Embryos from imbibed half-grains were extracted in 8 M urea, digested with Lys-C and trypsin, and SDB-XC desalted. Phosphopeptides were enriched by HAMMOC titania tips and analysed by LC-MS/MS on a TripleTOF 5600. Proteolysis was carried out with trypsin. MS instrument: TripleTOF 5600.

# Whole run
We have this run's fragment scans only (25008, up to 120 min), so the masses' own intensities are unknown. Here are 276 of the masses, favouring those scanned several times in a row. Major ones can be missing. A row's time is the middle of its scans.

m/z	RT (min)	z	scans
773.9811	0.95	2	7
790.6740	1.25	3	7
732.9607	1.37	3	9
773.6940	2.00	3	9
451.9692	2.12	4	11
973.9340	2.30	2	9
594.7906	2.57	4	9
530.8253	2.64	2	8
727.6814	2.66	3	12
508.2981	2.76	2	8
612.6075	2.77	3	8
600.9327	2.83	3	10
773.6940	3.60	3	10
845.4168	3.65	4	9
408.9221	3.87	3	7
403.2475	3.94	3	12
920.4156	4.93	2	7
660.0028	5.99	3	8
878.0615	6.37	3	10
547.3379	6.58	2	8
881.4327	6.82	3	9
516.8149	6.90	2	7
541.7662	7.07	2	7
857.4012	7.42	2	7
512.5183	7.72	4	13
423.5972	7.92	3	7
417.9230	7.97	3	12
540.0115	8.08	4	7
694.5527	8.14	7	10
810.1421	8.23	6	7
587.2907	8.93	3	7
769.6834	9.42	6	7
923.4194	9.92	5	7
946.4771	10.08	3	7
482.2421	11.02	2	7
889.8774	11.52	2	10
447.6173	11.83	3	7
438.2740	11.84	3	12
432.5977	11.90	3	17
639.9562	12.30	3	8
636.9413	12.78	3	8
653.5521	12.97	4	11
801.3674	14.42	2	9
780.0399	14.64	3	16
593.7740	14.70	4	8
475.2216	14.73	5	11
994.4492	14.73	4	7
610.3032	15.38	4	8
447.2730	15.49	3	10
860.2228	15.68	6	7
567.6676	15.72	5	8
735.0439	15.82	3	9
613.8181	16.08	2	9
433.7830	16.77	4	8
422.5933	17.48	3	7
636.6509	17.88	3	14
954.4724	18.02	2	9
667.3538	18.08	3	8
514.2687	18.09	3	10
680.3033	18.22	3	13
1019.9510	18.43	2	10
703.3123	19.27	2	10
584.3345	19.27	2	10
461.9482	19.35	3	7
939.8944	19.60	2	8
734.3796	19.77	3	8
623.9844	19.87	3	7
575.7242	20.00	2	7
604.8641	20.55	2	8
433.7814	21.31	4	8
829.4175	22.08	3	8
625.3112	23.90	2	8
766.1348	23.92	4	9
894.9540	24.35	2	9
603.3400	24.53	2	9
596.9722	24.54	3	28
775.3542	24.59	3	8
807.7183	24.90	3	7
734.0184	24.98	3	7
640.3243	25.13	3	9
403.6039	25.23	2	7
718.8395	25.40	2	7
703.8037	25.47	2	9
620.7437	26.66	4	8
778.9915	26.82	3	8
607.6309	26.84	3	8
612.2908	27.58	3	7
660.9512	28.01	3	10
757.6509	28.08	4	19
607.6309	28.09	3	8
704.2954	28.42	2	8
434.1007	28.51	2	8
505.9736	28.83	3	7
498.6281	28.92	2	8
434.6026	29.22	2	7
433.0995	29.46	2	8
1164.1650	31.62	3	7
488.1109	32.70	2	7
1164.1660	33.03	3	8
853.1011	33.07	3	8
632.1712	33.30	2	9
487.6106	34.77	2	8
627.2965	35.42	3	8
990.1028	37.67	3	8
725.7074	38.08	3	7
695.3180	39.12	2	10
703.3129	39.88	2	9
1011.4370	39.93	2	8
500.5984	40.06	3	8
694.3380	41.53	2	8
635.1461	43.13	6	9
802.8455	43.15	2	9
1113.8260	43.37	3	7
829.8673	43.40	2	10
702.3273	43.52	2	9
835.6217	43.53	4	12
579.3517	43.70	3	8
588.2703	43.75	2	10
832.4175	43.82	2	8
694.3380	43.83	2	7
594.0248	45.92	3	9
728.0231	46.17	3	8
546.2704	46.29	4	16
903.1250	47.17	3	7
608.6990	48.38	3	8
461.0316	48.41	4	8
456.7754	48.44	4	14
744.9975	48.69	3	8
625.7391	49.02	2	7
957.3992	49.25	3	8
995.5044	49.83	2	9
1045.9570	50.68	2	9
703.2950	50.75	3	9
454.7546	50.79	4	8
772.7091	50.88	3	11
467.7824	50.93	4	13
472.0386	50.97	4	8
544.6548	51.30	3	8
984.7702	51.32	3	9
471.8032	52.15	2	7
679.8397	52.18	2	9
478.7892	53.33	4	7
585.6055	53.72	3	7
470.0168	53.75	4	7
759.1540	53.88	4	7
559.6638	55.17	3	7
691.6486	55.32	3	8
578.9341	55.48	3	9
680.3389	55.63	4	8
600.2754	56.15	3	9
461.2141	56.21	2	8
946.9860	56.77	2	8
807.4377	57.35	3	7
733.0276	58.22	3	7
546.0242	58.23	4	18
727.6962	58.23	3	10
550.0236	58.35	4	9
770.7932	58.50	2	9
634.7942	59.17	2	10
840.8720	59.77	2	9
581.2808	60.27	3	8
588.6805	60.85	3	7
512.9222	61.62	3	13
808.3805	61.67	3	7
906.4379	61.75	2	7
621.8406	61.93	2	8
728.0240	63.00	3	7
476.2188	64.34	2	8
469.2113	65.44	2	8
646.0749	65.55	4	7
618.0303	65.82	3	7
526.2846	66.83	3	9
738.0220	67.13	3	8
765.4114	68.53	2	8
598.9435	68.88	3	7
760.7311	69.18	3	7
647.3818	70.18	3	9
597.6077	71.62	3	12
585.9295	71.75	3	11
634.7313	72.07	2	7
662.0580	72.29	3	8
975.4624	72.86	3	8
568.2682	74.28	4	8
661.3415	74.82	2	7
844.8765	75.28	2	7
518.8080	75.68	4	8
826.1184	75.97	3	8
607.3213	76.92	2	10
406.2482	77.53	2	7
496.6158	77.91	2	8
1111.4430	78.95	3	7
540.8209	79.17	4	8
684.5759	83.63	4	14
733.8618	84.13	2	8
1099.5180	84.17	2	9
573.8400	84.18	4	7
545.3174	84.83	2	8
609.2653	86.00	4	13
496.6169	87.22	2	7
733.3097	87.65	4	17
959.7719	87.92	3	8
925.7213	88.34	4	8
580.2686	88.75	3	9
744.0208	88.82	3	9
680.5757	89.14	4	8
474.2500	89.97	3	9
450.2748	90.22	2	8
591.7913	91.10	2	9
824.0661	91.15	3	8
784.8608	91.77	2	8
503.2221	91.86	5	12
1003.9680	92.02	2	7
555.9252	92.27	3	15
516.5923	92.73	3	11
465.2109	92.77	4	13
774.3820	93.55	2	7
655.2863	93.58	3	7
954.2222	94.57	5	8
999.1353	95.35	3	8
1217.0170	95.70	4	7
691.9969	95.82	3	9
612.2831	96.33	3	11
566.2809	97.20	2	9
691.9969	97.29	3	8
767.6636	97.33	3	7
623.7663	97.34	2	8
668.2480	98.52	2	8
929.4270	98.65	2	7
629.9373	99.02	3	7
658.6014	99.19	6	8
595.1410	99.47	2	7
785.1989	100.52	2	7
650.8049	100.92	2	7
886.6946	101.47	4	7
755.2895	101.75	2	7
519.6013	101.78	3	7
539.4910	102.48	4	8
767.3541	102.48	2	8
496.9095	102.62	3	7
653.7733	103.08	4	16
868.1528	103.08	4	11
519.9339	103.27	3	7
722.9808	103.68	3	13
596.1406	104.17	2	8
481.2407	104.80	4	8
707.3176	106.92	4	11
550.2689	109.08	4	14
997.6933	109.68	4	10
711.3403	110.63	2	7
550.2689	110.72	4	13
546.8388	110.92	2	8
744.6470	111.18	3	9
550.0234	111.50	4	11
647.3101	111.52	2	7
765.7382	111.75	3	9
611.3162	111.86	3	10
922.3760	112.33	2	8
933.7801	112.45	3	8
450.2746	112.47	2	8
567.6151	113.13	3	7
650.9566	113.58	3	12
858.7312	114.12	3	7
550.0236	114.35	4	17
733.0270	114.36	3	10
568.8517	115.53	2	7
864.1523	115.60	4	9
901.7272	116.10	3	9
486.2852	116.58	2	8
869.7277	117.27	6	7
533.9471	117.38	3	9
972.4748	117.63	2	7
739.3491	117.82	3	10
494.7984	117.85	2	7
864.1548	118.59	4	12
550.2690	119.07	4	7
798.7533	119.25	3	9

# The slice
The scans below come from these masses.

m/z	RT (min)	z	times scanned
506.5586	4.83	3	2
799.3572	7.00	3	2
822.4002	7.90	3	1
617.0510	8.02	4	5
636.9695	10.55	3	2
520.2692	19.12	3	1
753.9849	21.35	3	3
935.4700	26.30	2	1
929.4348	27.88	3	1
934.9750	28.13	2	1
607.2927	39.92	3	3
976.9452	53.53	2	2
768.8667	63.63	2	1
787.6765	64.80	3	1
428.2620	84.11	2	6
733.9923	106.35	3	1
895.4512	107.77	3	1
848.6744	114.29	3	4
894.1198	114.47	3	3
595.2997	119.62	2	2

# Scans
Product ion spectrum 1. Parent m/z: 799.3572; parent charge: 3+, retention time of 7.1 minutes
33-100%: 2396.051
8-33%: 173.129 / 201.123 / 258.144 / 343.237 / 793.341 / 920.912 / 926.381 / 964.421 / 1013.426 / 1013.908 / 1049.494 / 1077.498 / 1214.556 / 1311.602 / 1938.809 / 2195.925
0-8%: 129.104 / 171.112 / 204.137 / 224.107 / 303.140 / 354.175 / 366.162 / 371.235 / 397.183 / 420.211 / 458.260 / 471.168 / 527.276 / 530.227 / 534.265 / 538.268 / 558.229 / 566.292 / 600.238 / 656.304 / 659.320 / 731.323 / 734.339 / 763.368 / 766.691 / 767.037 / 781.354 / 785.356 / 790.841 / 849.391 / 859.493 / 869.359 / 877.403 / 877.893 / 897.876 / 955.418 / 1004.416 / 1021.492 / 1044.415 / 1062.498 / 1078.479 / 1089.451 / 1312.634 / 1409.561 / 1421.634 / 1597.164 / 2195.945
Top candidate: SIGLSSGGAEQPHGGEGGSVGGS[Phospho]FGK
Match probability: 0.95
Competing matches: SIGLSSGGAEQPHGGEGGS[Phospho]VGGSFGK, probability 0.05
Positional isomers that this scan does not fully resolve.
Annotated peaks (best match):
129.104 → y1-H2O
171.112 → internal-IG
173.129 → a2
201.123 → b2
204.137 → y2
258.144 → b3
343.237 → a4
366.162 → y7++
371.235 → b4
458.260 → b5
527.276 → b6-H2O
534.265 → y6-H3PO4
656.304 → y15-H3PO4++
659.320 → b15-H2O++
731.323 → y7
766.691 → p-H3PO4+++
781.354 → b18-NH3++
793.341 → p-H2O+++
869.359 → y18++
877.403 → y20-H3PO4++
897.876 → y19++
920.912 → y21-H3PO4++
926.381 → y20++
964.421 → y22-H3PO4++
1004.416 → y22-H2O++
1013.426 → y22++
1044.415 → y11-NH3
1049.494 → y24-H3PO4++
1077.498 → y13-H3PO4
1089.451 → y24-H2O++
1214.556 → y14-H3PO4
1311.602 → y15-H3PO4
1409.561 → y15
1938.809 → y21
2195.945 → y24
2396.051 → p

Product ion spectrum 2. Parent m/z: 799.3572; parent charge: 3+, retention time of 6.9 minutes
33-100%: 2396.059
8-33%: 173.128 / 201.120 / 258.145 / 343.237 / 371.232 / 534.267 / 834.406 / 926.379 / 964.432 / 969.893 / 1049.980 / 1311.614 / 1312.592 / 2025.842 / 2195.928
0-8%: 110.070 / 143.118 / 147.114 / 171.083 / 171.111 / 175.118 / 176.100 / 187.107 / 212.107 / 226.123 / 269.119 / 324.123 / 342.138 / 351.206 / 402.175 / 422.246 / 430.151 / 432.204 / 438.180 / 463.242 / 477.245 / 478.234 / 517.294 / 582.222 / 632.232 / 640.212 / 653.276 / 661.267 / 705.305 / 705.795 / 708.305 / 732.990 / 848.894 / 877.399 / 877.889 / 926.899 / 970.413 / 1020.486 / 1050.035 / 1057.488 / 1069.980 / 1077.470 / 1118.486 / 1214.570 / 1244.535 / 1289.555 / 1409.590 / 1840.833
The same precursor as scan 1 and at about the same time. The peaks in common include scan 1's b2, b3, b4, y15, y20++ and y24.
Top candidate: SIGLSSGGAEQPHGGEGGSVGGS[Phospho]FGK
Match probability: 0.90
Competing matches: SIGLSSGGAEQPHGGEGGS[Phospho]VGGSFGK, probability 0.10
Positional isomers that this scan does not fully resolve.
Annotated peaks (best match):
110.070 → H immonium
147.114 → y1
173.128 → a2
187.107 → y2-NH3
201.120 → b2
258.145 → b3
343.237 → a4
351.206 → y3
371.232 → b4
438.180 → y9++
477.245 → y5-H3PO4
534.267 → y6-H3PO4
632.232 → y6
705.305 → y15++
834.406 → y10-H3PO4
848.894 → y19-H3PO4++
877.399 → y20-H3PO4++
926.379 → y20++
964.432 → y22-H3PO4++
969.893 → y21++
1020.486 → y12-H3PO4
1069.980 → y23++
1214.570 → y14-H3PO4
1311.614 → y15-H3PO4
1409.590 → y15
1840.833 → y21-H3PO4
2025.842 → y22
2195.928 → y24
2396.059 → p

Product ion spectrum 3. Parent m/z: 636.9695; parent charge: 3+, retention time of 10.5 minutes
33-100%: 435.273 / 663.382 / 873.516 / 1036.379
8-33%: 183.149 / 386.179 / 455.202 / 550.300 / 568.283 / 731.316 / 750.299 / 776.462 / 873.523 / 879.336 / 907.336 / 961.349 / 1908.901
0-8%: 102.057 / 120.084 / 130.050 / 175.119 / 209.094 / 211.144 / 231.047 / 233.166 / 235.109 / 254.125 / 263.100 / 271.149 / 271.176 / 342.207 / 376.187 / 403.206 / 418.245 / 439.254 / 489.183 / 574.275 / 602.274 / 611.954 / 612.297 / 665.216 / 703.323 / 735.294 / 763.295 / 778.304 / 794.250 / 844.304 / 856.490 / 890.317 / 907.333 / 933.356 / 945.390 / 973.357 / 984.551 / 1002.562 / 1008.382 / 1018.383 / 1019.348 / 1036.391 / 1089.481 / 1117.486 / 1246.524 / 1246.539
Top candidate: NRDC[Glutathione]LEPLLDFLR
Match probability: 0.85
Annotated peaks:
120.084 → F immonium
175.119 → y1
183.149 → internal-PL-CO
211.144 → internal-PL
235.109 → internal-DF-CO
254.125 → b2-NH3
263.100 → internal-DF
271.149 → b2
271.176 → y2-NH3
376.187 → internal-LDF
386.179 → b3
418.245 → y3-NH3
435.273 → y3
439.254 → internal-PLLD
550.300 → y4
663.382 → y5
776.462 → y6
794.250 → b4
856.490 → y7-NH3
873.516 → y7
890.317 → b5-NH3
907.336 → b5
984.551 → y8-H2O
1002.562 → y8
1008.382 → a6
1018.383 → b6-H2O
1019.348 → b6-NH3
1036.379 → b6
1246.524 → b8
1908.901 → p

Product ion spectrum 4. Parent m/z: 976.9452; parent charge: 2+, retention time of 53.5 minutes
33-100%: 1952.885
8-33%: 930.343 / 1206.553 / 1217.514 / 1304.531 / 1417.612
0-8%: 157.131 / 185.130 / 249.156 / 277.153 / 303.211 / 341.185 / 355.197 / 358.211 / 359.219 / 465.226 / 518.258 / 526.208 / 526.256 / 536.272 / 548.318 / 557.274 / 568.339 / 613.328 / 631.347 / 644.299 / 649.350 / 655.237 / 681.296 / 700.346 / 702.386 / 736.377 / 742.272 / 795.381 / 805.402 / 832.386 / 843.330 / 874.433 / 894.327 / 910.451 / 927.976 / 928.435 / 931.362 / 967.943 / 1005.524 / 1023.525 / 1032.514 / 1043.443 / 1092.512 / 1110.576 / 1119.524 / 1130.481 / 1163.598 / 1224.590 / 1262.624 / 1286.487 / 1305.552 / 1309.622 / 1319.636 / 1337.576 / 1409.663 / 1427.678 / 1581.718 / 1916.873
Top candidate: AISTYLSSSLSTSESPS[Phospho]R
Match probability: 0.50
Competing matches: AISTYLSSSLSTSES[Phospho]PSR, probability 0.50
Positional isomers that this scan does not fully resolve.
Annotated peaks (best match):
157.131 → a2
185.130 → b2
277.153 → internal-YL
355.197 → b4-H2O
518.258 → b5-H2O
526.208 → y4
536.272 → b5
557.274 → y5-H3PO4
631.347 → b6-H2O
644.299 → y6-H3PO4
649.350 → b6
655.237 → y5
736.377 → b7
742.272 → y6
805.402 → b8-H2O
832.386 → y8-H3PO4
843.330 → y7
910.451 → b9
927.976 → p-H3PO4++
930.343 → y8
967.943 → p-H2O++
1005.524 → b10-H2O
1023.525 → b10
1032.514 → y10-H3PO4
1043.443 → y9
1110.576 → b11
1119.524 → y11-H3PO4
1130.481 → y10
1206.553 → y12-H3PO4
1217.514 → y11
1304.531 → y12
1319.636 → y13-H3PO4
1409.663 → b14-H2O
1417.612 → y13
1427.678 → b14
1952.885 → p

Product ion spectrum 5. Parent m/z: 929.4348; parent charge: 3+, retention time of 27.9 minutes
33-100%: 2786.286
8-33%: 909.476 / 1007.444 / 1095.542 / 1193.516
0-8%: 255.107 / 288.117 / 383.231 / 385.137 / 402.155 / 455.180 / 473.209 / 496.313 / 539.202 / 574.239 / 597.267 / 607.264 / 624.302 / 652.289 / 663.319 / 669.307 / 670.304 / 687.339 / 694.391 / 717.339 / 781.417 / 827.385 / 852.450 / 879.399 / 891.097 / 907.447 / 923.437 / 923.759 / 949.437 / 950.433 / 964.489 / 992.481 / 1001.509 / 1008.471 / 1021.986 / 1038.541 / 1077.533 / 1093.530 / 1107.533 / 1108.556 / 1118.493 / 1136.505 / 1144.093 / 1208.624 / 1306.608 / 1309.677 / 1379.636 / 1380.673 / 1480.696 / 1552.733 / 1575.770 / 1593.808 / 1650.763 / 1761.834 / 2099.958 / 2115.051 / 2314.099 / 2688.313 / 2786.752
Top candidate: ANSEATLGTYKGDATLGEGASES[Phospho]LHVK
Match probability: 0.95
Competing matches: ANSEATLGTYKGDATLGEGAS[Phospho]ESLHVK, probability 0.05
Positional isomers that this scan does not fully resolve.
Annotated peaks (best match):
255.107 → b3-H2O
288.117 → internal-SEA
385.137 → b4-NH3
402.155 → b4
455.180 → b5-H2O
574.239 → b6
597.267 → y11++
663.319 → y5
670.304 → b7-NH3
687.339 → b7
694.391 → y6-H3PO4
781.417 → y7-H3PO4
827.385 → b9-H2O
852.450 → y8-H3PO4
879.399 → y7
909.476 → y9-H3PO4
923.437 → p-H2O+++
923.759 → p-NH3+++
950.433 → y8
1001.509 → y20-H3PO4++
1007.444 → y9
1008.471 → b10
1021.986 → y19++
1038.541 → y10-H3PO4
1095.542 → y11-H3PO4
1108.556 → y22-H3PO4++
1118.493 → y10-H2O
1136.505 → y10
1144.093 → y23-H3PO4++
1193.516 → y11
1208.624 → y12-H3PO4
1306.608 → y12
1309.677 → y13-H3PO4
1379.636 → b14
1480.696 → b15
1552.733 → y16-H3PO4
1575.770 → b16-H2O
1650.763 → y16
1761.834 → b18-H2O
2099.958 → y20
2115.051 → y21-H3PO4
2314.099 → y22
2786.286 → p

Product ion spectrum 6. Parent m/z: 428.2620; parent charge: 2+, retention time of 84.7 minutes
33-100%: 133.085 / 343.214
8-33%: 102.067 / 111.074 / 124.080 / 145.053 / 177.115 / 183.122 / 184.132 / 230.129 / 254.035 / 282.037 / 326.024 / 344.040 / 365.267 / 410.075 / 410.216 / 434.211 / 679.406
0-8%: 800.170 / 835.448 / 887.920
Top candidate: not identified

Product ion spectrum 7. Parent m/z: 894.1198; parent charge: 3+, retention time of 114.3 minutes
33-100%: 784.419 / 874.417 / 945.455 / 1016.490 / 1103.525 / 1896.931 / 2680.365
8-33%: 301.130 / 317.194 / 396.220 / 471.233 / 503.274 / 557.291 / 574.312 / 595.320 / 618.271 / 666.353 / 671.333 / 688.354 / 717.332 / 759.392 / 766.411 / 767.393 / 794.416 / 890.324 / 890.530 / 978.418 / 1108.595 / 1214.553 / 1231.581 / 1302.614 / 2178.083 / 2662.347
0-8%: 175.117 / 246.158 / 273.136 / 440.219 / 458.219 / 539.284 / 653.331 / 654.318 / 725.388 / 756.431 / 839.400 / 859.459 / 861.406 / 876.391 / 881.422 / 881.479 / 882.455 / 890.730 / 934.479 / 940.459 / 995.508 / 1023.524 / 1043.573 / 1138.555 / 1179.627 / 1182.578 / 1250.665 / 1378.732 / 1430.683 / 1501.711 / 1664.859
Top candidate: ATGLDVNIPGGLAAQAQSAADANAWAAR
Match probability: 0.99
Annotated peaks:
175.117 → y1
246.158 → y2
317.194 → y3
440.219 → b5-H2O
458.219 → b5
503.274 → y4
539.284 → b6-H2O
557.291 → b6
574.312 → y5
653.331 → b7-H2O
654.318 → b7-NH3
671.333 → b7
688.354 → y6
759.392 → y7
766.411 → b8-H2O
767.393 → b8-NH3
784.419 → b8
874.417 → y8
881.479 → b9
940.459 → y20-NH3++
945.455 → y9
995.508 → b11
1016.490 → y10
1103.525 → y11
1108.595 → b12
1179.627 → b13
1214.553 → y12-NH3
1231.581 → y12
1250.665 → b14
1302.614 → y13
1378.732 → b15
1430.683 → y14
1501.711 → y15
1664.859 → b18
1896.931 → y20
2178.083 → b24

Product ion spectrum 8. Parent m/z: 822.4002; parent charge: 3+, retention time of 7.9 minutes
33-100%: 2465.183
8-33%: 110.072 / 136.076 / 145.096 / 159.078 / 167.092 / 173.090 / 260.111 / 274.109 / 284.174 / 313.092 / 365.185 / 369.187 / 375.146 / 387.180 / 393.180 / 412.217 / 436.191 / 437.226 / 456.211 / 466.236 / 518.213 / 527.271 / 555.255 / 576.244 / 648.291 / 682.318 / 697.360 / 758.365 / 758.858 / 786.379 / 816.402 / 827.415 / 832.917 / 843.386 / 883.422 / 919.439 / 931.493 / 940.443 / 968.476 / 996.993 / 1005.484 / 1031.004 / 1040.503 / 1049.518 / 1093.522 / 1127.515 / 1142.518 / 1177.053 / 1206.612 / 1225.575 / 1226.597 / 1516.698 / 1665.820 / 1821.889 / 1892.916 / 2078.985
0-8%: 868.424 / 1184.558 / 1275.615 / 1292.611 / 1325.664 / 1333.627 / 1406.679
Top candidate: DGTISVASAFPGHQEAVQDRDHK
Match probability: 0.90
Annotated peaks:
110.072 → H immonium
274.109 → b3
284.174 → y2
387.180 → b4
456.211 → b5-H2O
758.858 → y13++
816.402 → p-H2O+++
968.476 → y8
1031.004 → y19-H2O++
1225.575 → y10
1516.698 → y13
1821.889 → y16
1892.916 → y17
2078.985 → y19

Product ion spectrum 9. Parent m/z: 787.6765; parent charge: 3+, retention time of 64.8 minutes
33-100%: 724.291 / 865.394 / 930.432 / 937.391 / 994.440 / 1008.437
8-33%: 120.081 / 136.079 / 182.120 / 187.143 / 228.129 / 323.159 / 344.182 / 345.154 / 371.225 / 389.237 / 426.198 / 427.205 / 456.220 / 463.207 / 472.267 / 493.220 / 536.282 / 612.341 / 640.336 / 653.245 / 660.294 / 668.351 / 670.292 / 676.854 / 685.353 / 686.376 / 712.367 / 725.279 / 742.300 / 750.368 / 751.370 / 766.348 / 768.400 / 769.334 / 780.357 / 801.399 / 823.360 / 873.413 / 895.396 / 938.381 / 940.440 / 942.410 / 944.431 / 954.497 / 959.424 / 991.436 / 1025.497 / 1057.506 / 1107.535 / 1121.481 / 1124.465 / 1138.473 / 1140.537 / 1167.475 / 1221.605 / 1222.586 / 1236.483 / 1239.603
Top candidate: LNLDRS[Phospho]SGDESLEDDVM[Oxidation]EIK
Match probability: 0.50
Competing matches: LNLDRSS[Phospho]GDESLEDDVM[Oxidation]EIK, probability 0.50
Positional isomers that this scan does not fully resolve.
Annotated peaks (best match):
371.225 → y3-H2O
389.237 → y3
536.282 → y4
612.341 → b5
750.368 → y6
768.400 → b7-H3PO4
801.399 → y7-CH4SO
865.394 → y7
940.440 → b9-H3PO4
994.440 → y8
1107.535 → y9
1124.465 → y19++
1167.475 → b10
1236.483 → b11-H2O
Likely interfering peptide: TIEVQNPATGEVLANVAC[Carbamidomethyl]M[Oxidation]GNR, charge 3, m/z 787.38; its peaks: b3 344.182, y4 493.220, y5 653.245, b6 685.353, y8 937.391, y9 1008.437

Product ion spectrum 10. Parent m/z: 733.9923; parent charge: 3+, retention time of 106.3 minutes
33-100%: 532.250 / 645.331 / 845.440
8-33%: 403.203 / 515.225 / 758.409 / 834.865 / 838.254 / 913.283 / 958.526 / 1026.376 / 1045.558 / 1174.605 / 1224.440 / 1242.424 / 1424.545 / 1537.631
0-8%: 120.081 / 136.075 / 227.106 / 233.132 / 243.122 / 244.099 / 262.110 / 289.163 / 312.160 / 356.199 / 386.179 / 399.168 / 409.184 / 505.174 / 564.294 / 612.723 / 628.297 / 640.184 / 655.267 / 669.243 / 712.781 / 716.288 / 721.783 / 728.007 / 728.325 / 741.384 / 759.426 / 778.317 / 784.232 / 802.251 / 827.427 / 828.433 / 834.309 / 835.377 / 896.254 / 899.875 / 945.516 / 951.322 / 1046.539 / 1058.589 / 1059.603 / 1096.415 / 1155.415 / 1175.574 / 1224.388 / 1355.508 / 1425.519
Top candidate: DC[Glutathione]FNQIESLSLLENNR
Match probability: 0.85
Annotated peaks:
120.081 → F immonium
289.163 → y2
386.179 → y3-NH3
403.203 → y3
515.225 → y4-NH3
532.250 → y4
628.297 → y5-NH3
645.331 → y5
728.325 → p-NH3+++
741.384 → y6-NH3
758.409 → y6
827.427 → y7-H2O
828.433 → y7-NH3
845.440 → y7
896.254 → b5-NH3
913.283 → b5
958.526 → y8
1026.376 → b6
1045.558 → y9
1155.415 → b7
1174.605 → y10
1224.440 → b8-H2O
1242.424 → b8
1355.508 → b9
1424.545 → b10-H2O
1425.519 → b10-NH3
1537.631 → b11-H2O

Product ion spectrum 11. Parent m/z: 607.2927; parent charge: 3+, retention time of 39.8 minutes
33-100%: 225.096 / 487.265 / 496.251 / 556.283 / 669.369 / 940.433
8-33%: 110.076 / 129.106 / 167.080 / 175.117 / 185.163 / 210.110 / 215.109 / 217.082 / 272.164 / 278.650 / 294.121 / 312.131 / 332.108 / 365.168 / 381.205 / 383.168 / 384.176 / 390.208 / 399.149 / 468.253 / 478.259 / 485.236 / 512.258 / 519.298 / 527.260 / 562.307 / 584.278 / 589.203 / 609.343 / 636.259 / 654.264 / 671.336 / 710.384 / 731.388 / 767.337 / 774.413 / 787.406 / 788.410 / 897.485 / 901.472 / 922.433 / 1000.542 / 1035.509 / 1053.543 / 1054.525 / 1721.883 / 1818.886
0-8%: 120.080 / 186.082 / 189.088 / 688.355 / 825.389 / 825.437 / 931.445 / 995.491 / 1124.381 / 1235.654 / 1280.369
Top candidate: SHSAILTDDIIS[Phospho]PSAGR
Match probability: 0.99
Annotated peaks:
175.117 → y1
189.088 → internal-TD-CO
217.082 → internal-TD
225.096 → b2
278.650 → y6-H3PO4++
294.121 → b3-H2O
312.131 → b3
332.108 → internal-TDD
383.168 → b4
384.176 → y7++
390.208 → y4
487.265 → y5
496.251 → b5
527.260 → b10++
556.283 → y6-H3PO4
609.343 → b6
636.259 → y6-H2O
654.264 → y6
669.369 → y7-H3PO4
710.384 → b7
767.337 → y7
897.485 → y9-H3PO4
922.433 → b9-H2O
940.433 → b9
1035.509 → b10-H2O

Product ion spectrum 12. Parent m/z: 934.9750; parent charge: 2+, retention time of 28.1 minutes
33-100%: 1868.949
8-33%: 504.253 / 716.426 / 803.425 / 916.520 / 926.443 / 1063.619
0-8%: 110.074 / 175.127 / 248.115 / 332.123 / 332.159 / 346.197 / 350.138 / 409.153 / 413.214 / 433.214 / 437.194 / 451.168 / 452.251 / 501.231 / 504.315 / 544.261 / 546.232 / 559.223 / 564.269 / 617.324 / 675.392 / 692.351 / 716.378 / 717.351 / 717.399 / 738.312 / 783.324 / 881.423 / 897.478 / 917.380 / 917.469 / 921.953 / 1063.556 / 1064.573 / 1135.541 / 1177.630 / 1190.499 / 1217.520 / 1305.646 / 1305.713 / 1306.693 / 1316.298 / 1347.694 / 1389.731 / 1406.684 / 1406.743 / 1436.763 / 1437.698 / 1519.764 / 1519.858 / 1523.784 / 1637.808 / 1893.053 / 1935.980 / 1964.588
Top candidate: FSDITQNFLSVLASNGR
Match probability: 0.99
Annotated peaks:
332.123 → b3-H2O
350.138 → b3
433.214 → y4
504.253 → y5
564.269 → b5
803.425 → y8
916.520 → y9
1135.541 → b10-H2O
1177.630 → y11
1305.713 → y12
1347.694 → b12-H2O
1389.731 → y13-NH3
1406.743 → y13
1436.763 → b13
1523.784 → b14
1637.808 → b15
1868.949 → p

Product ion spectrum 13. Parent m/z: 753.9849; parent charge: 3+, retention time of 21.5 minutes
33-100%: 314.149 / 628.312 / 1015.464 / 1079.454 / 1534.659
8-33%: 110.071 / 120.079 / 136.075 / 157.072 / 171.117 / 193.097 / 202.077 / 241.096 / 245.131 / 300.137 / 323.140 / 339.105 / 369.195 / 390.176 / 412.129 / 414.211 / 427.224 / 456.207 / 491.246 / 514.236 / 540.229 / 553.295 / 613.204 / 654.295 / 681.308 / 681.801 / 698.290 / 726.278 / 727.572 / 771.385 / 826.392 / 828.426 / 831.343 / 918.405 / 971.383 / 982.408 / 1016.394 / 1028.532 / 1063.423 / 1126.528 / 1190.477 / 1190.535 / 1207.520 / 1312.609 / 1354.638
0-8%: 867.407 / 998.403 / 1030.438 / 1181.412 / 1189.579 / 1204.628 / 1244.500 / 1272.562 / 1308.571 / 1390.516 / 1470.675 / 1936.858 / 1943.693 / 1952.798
Top candidate: SNS[Phospho]PFIPTEQPSDYM[Oxidation]TGHR
Match probability: 0.80
Competing matches: S[Phospho]NSPFIPTEQPSDYM[Oxidation]TGHR, probability 0.10
Positional isomers that this scan does not fully resolve.
Annotated peaks (best match):
110.071 → H immonium
120.079 → F immonium
136.075 → Y immonium
300.137 → y5-H2O++
369.195 → y3
412.129 → internal-S[Phospho]PF
456.207 → internal-PTEQ
540.229 → y9++
613.204 → b5
628.312 → b6-H3PO4
698.290 → a6
726.278 → b6
918.405 → y8-CH4SO
982.408 → y8
1015.464 → y9-CH4SO
1079.454 → y9
1190.477 → y10-NH3
1207.520 → y10
1272.562 → y11-CH4SO
1534.659 → y13

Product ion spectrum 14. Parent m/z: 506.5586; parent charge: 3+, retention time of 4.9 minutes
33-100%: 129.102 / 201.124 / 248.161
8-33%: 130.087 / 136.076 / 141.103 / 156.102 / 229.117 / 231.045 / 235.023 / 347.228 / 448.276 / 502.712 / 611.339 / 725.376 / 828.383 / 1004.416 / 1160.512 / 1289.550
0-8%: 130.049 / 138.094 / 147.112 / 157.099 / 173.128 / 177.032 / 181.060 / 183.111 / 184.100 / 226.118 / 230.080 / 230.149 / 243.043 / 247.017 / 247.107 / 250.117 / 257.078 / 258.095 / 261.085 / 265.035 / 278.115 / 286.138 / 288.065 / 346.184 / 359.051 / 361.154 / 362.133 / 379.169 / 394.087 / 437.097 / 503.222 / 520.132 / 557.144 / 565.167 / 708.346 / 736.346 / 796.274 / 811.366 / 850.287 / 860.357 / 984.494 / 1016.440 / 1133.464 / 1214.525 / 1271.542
Top candidate: DIGVC[Glutathione]NYTVTK
Match probability: 0.70
Annotated peaks:
129.102 → y1-H2O
130.087 → y1-NH3
136.076 → Y immonium
147.112 → y1
201.124 → a2
229.117 → b2
230.149 → y2-H2O
248.161 → y2
250.117 → internal-NY-CO
278.115 → internal-NY
286.138 → b3
347.228 → y3
448.276 → y4
611.339 → y5
708.346 → y6-NH3
725.376 → y6
1133.464 → y7
1214.525 → y8-H2O
1271.542 → y9-H2O
1289.550 → y9

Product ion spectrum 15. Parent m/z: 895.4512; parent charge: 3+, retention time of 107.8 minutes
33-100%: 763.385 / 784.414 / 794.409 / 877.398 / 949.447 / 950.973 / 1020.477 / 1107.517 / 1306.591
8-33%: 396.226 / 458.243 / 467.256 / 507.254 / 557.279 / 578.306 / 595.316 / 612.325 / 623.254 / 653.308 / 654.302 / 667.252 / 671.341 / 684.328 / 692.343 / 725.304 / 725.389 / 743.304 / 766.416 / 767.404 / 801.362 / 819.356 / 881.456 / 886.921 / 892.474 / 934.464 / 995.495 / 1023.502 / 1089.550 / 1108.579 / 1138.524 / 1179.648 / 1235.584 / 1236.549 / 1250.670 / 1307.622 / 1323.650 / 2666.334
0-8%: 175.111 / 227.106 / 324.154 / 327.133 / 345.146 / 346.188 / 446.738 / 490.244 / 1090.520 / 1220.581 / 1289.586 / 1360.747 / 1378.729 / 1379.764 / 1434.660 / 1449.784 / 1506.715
Against scan 7, this peptide measures about 3.99 Da heavier. Recurring here: scan 7's b7, b8, b12, b13, b14 and b15. Moved by the same mass: scan 7's y5 to 578.306, y6 to 692.343, y7 to 763.385, y9 to 949.447, y10 to 1020.477.
Top candidate: ATGLDVNIPGGLAAQAQSAADANAW[Trp->Kynurenin]AAR
Match probability: 0.85
Annotated peaks:
396.226 → internal-PGGLA
490.244 → y4-NH3
578.306 → y5
654.302 → b7-NH3
671.341 → b7
692.343 → y6
763.385 → y7
766.416 → b8-H2O
767.404 → b8-NH3
784.414 → b8
881.456 → b9
949.447 → y9
950.973 → y20++
1020.477 → y10
1107.517 → y11
1108.579 → b12
1179.648 → b13
1235.584 → y12
1250.670 → b14
1289.586 → y13-NH3
1306.591 → y13
1360.747 → b15-H2O
1378.729 → b15
1434.660 → y14
1449.784 → b16

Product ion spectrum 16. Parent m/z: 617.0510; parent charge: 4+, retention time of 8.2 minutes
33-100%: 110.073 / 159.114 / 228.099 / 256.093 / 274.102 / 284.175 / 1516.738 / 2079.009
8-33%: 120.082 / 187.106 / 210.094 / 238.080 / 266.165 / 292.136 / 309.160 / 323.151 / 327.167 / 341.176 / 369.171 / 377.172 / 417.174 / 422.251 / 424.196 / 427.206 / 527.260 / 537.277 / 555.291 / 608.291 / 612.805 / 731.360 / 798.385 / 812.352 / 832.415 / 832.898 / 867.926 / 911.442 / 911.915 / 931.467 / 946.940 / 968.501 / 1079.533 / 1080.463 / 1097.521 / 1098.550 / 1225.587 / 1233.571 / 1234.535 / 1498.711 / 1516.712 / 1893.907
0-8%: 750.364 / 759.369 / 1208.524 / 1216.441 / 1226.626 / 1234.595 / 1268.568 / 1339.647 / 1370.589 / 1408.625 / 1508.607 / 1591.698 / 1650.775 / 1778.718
The same neutral mass as scan 8, at another charge and at about the same time. The peaks in common include that scan's b3, y2, y10 and y19.
Top candidate: DGTISVASAFPGHQEAVQDRDHK
Match probability: 0.99
Annotated peaks:
110.073 → H immonium
120.082 → F immonium
256.093 → b3-H2O
274.102 → b3
284.175 → y2
369.171 → b4-H2O
555.291 → y4
612.805 → p-NH3++++
731.360 → b8
750.364 → y13-NH3++
798.385 → y6
832.415 → y14++
867.926 → y15++
911.442 → y16++
931.467 → b10-H2O
946.940 → y17++
968.501 → y8
1079.533 → y9-H2O
1097.521 → y9
1225.587 → y10
1498.711 → y13-H2O
1516.738 → y13
1650.775 → b17-NH3
2079.009 → y19

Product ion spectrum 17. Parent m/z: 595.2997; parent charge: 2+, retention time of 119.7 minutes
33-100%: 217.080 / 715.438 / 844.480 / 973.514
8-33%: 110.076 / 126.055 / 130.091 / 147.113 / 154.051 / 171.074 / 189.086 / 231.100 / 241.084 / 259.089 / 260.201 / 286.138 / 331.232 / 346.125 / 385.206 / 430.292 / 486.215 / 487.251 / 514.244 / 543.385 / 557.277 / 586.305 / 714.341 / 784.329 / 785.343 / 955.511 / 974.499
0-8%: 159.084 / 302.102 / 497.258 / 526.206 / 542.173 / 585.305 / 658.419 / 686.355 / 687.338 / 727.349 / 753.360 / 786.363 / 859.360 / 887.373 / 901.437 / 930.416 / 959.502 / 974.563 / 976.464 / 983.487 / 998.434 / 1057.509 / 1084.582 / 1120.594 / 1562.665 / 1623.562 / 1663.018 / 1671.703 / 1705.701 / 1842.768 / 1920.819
Top candidate: SEEEGDIVALK
Match probability: 0.99
Annotated peaks:
147.113 → y1
189.086 → a2
217.080 → b2
260.201 → y2
302.102 → internal-EGD
331.232 → y3
346.125 → b3
385.206 → internal-GDIV
543.385 → y5
586.305 → p-H2O++
658.419 → y6
715.438 → y7
844.480 → y8
859.360 → b8
930.416 → b9
955.511 → y9-H2O
973.514 → y9

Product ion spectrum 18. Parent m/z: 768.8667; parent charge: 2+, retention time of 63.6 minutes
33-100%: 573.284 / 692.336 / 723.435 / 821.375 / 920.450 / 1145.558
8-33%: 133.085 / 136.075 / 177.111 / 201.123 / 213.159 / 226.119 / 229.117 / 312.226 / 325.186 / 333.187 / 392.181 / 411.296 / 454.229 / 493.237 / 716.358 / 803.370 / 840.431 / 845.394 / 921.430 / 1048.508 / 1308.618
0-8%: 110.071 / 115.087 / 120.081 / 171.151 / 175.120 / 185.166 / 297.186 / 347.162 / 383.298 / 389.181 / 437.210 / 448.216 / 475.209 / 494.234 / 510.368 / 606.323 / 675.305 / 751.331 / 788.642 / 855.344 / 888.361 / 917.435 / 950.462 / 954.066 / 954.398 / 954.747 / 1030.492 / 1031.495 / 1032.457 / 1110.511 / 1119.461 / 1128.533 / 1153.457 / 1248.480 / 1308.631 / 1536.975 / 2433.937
Top candidate: DLYPQVEPFDTGR
Match probability: 0.99
Annotated peaks:
120.081 → F immonium
136.075 → Y immonium
175.120 → y1
201.123 → a2
226.119 → internal-PQ
229.117 → b2
325.186 → internal-PQV
333.187 → y3
389.181 → internal-YPQ
392.181 → b3
448.216 → y4
454.229 → internal-PQVE
573.284 → y10++
675.305 → y6-NH3
692.336 → y6
716.358 → b6
803.370 → y7-H2O
821.375 → y7
845.394 → b7
920.450 → y8
1030.492 → y9-H2O
1031.495 → y9-NH3
1048.508 → y9
1128.533 → y10-NH3
1145.558 → y10
1308.618 → y11

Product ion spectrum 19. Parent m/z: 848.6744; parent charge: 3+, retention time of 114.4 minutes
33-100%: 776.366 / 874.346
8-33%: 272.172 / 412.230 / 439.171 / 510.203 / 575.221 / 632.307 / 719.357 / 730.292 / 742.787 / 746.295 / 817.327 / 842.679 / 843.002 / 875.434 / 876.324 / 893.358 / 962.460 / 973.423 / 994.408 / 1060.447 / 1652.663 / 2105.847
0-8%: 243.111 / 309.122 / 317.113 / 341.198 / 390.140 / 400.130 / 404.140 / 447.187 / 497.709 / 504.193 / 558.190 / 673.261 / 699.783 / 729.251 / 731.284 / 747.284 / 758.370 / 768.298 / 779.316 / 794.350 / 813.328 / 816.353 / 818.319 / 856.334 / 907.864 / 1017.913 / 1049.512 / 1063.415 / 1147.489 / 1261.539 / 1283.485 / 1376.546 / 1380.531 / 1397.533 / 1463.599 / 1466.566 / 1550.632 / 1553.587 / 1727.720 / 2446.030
Top candidate: NQM[Oxidation]NAGNFTSSDNSSVGSGYAS[Phospho]PR
Match probability: 0.99
Annotated peaks:
243.111 → b2
272.172 → y2
341.198 → y3-H3PO4
390.140 → b3
404.140 → internal-SSDN
412.230 → y4-H3PO4
439.171 → y3
504.193 → b4
510.203 → y4
558.190 → b5-NH3
575.221 → b5
632.307 → y6-H3PO4
673.261 → y5
719.357 → y7-H3PO4
729.251 → b7-NH3
730.292 → y6
746.295 → b7
776.366 → y8-H3PO4
817.327 → y7
842.679 → p-H2O+++
843.002 → p-NH3+++
856.334 → y8-H2O
874.346 → y8
875.434 → y9-H3PO4
876.324 → b8-NH3
893.358 → b8
962.460 → y10-H3PO4
973.423 → y9
994.408 → b9
1049.512 → y11-H3PO4
1060.447 → y10
1063.415 → b10-H2O
1147.489 → y11
1261.539 → y12
1283.485 → b12
1376.546 → y13
1380.531 → b13-NH3
1397.533 → b13
1463.599 → y14
1466.566 → b14-H2O
1550.632 → y15
1553.587 → b15-H2O
1652.663 → b16-H2O
1727.720 → b17
2105.847 → b21

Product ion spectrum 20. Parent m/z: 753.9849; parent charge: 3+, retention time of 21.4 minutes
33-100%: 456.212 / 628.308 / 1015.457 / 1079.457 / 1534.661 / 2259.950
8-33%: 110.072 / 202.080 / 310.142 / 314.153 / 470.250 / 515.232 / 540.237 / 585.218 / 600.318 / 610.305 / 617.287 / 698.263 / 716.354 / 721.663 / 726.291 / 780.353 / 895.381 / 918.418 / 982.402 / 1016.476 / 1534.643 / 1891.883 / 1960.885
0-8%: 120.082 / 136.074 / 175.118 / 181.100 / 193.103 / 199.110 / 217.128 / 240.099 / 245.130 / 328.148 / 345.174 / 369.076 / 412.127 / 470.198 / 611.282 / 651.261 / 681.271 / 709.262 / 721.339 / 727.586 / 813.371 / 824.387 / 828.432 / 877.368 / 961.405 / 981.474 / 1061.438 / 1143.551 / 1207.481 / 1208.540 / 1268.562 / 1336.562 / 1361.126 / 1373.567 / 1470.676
Top candidate: SNS[Phospho]PFIPTEQPSDYM[Oxidation]TGHR
Match probability: 0.90
Competing matches: S[Phospho]NSPFIPTEQPSDYM[Oxidation]TGHR, probability 0.10
Positional isomers that this scan does not fully resolve.
Annotated peaks (best match):
110.072 → H immonium
120.082 → F immonium
136.074 → Y immonium
175.118 → y1
181.100 → internal-PT-H2O
199.110 → internal-PT
202.080 → b2
245.130 → internal-PF
369.076 → b3
412.127 → internal-S[Phospho]PF
456.212 → internal-PTEQ
470.250 → y4
515.232 → b5-H3PO4
540.237 → y9++
617.287 → y5
628.308 → b6-H3PO4
709.262 → b6-NH3
716.354 → y6-CH4SO
721.339 → p-H3PO4+++
726.291 → b6
780.353 → y6
824.387 → y14++
877.368 → y7-H2O
895.381 → y7
982.402 → y8
1061.438 → y9-H2O
1079.457 → y9
1336.562 → y11
1470.676 → y13-CH4SO
1534.661 → y13
1891.883 → y16
1960.885 → y17-H3PO4
2259.950 → p

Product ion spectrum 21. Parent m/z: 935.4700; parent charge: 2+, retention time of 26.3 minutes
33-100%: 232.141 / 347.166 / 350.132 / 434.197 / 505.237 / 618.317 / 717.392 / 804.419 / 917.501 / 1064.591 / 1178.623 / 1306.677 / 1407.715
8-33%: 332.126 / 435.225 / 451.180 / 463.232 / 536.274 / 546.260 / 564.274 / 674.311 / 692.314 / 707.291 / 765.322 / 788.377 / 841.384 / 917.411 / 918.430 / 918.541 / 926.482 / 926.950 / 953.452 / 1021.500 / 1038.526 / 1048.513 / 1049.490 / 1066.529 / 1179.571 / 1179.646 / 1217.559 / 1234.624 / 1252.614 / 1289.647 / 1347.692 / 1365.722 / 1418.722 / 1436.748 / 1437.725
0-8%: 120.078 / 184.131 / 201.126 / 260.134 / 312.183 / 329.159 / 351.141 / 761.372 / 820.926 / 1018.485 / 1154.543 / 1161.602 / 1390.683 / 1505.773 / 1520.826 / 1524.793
Relative to scan 12, this peptide measures about 0.99 Da heavier. Recurring here: that scan's b3, b5 and b13. Moved by the same mass: scan 12's y4 to 434.197, y5 to 505.237, y8 to 804.419, y9 to 917.501, y11 to 1178.623.
Top candidate: FSDITQNFLSVLASN[Deamidated]GR
Match probability: 0.98
Annotated peaks:
120.078 → F immonium
232.141 → y2
329.159 → y3-H2O
332.126 → b3-H2O
347.166 → y3
350.132 → b3
434.197 → y4
505.237 → y5
536.274 → a5
546.260 → b5-H2O
564.274 → b5
618.317 → y6
674.311 → b6-H2O
692.314 → b6
717.392 → y7
804.419 → y8
917.501 → y9
926.482 → p-H2O++
926.950 → p-NH3++
953.452 → b8
1038.526 → a9
1048.513 → b9-H2O
1049.490 → b9-NH3
1064.591 → y10
1066.529 → b9
1161.602 → y11-NH3
1178.623 → y11
1234.624 → b11-H2O
1252.614 → b11
1289.647 → y12-NH3
1306.677 → y12
1347.692 → b12-H2O
1365.722 → b12
1390.683 → y13-NH3
1407.715 → y13
1418.722 → b13-H2O
1436.748 → b13
1505.773 → b14-H2O
1520.826 → y14

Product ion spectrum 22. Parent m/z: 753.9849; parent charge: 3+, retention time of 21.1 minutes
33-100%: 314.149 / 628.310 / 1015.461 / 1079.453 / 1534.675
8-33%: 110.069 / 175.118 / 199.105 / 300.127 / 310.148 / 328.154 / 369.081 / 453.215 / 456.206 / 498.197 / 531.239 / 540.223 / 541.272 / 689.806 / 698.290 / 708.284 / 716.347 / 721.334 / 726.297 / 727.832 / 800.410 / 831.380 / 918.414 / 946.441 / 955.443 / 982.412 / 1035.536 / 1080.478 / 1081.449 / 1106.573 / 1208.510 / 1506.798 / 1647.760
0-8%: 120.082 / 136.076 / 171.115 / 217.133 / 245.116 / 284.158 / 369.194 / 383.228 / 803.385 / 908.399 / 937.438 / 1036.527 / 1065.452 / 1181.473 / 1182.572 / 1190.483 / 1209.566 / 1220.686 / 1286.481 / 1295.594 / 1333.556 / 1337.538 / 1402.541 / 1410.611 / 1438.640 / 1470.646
The same precursor as scan 20 and at about the same time. A modification may sit on another residue here, which would move the fragments between the two sites. The peaks in common include that scan's b3, b6, y1, y8, y9, y9++ and y13.
Top candidate: S[Phospho]NSPFIPTEQPSDYM[Oxidation]TGHR
Match probability: 0.50
Competing matches: SNS[Phospho]PFIPTEQPSDYM[Oxidation]TGHR, probability 0.40
Positional isomers that this scan does not fully resolve.
Annotated peaks (best match):
110.069 → H immonium
120.082 → F immonium
136.076 → Y immonium
175.118 → y1
369.081 → b3
369.194 → y3
453.215 → y4-NH3
456.206 → internal-PTEQ
540.223 → y9++
628.310 → b6-H3PO4
698.290 → a6
708.284 → b6-H2O
716.347 → y6-CH4SO
721.334 → p-H3PO4+++
726.297 → b6
831.380 → y7-CH4SO
937.438 → y16-H2O++
946.441 → y16++
955.443 → b9-H3PO4
982.412 → y8
1015.461 → y9-CH4SO
1079.453 → y9
1181.473 → b10
1190.483 → y10-NH3
1534.675 → y13
1647.760 → y14

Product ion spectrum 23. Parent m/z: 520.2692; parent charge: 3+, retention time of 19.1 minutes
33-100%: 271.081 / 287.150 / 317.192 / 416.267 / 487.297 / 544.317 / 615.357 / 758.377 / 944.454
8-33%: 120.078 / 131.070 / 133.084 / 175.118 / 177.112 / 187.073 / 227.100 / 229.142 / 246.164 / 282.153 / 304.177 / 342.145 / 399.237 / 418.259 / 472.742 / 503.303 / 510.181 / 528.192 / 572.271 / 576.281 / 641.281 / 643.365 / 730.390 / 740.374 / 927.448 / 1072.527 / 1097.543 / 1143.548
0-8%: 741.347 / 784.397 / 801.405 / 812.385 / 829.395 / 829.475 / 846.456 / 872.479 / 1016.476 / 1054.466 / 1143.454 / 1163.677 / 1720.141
Top candidate: FRLPEDADAGAVAAR
Match probability: 0.99
Annotated peaks:
120.078 → F immonium
175.118 → y1
227.100 → internal-PE
287.150 → b2-NH3
304.177 → b2
317.192 → y3
399.237 → y4-NH3
416.267 → y4
487.297 → y5
528.192 → internal-PEDAD
544.317 → y6
572.271 → b11++
615.357 → y7
643.365 → b5
730.390 → y8
740.374 → b6-H2O
741.347 → b6-NH3
758.377 → b6
784.397 → y9-NH3
812.385 → b7-NH3
944.454 → b8
1143.548 → b11

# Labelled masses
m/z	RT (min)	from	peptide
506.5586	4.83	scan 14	DIGVC[Glutathione]NYTVTK (uncertain)
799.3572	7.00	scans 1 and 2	SIGLSSGGAEQPHGGEGGSVGGS[Phospho]FGK (site uncertain)
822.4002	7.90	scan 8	DGTISVASAFPGHQEAVQDRDHK
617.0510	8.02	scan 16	DGTISVASAFPGHQEAVQDRDHK
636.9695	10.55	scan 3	NRDC[Glutathione]LEPLLDFLR
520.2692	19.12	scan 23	FRLPEDADAGAVAAR
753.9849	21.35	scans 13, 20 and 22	SNS[Phospho]PFIPTEQPSDYM[Oxidation]TGHR (site uncertain)
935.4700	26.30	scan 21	FSDITQNFLSVLASN[Deamidated]GR
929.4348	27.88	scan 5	ANSEATLGTYKGDATLGEGASES[Phospho]LHVK (site uncertain)
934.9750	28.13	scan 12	FSDITQNFLSVLASNGR
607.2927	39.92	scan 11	SHSAILTDDIIS[Phospho]PSAGR
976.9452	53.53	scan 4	AISTYLSSSLSTSESPS[Phospho]R (site uncertain)
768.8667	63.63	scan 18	DLYPQVEPFDTGR
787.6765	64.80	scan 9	LNLDRS[Phospho]SGDESLEDDVM[Oxidation]EIK (site uncertain)
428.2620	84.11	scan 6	unlabelled
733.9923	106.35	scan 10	DC[Glutathione]FNQIESLSLLENNR
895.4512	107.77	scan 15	ATGLDVNIPGGLAAQAQSAADANAW[Trp->Kynurenin]AAR
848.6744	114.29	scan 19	NQM[Oxidation]NAGNFTSSDNSSVGSGYAS[Phospho]PR
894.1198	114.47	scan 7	ATGLDVNIPGGLAAQAQSAADANAWAAR
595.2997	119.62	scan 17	SEEEGDIVALK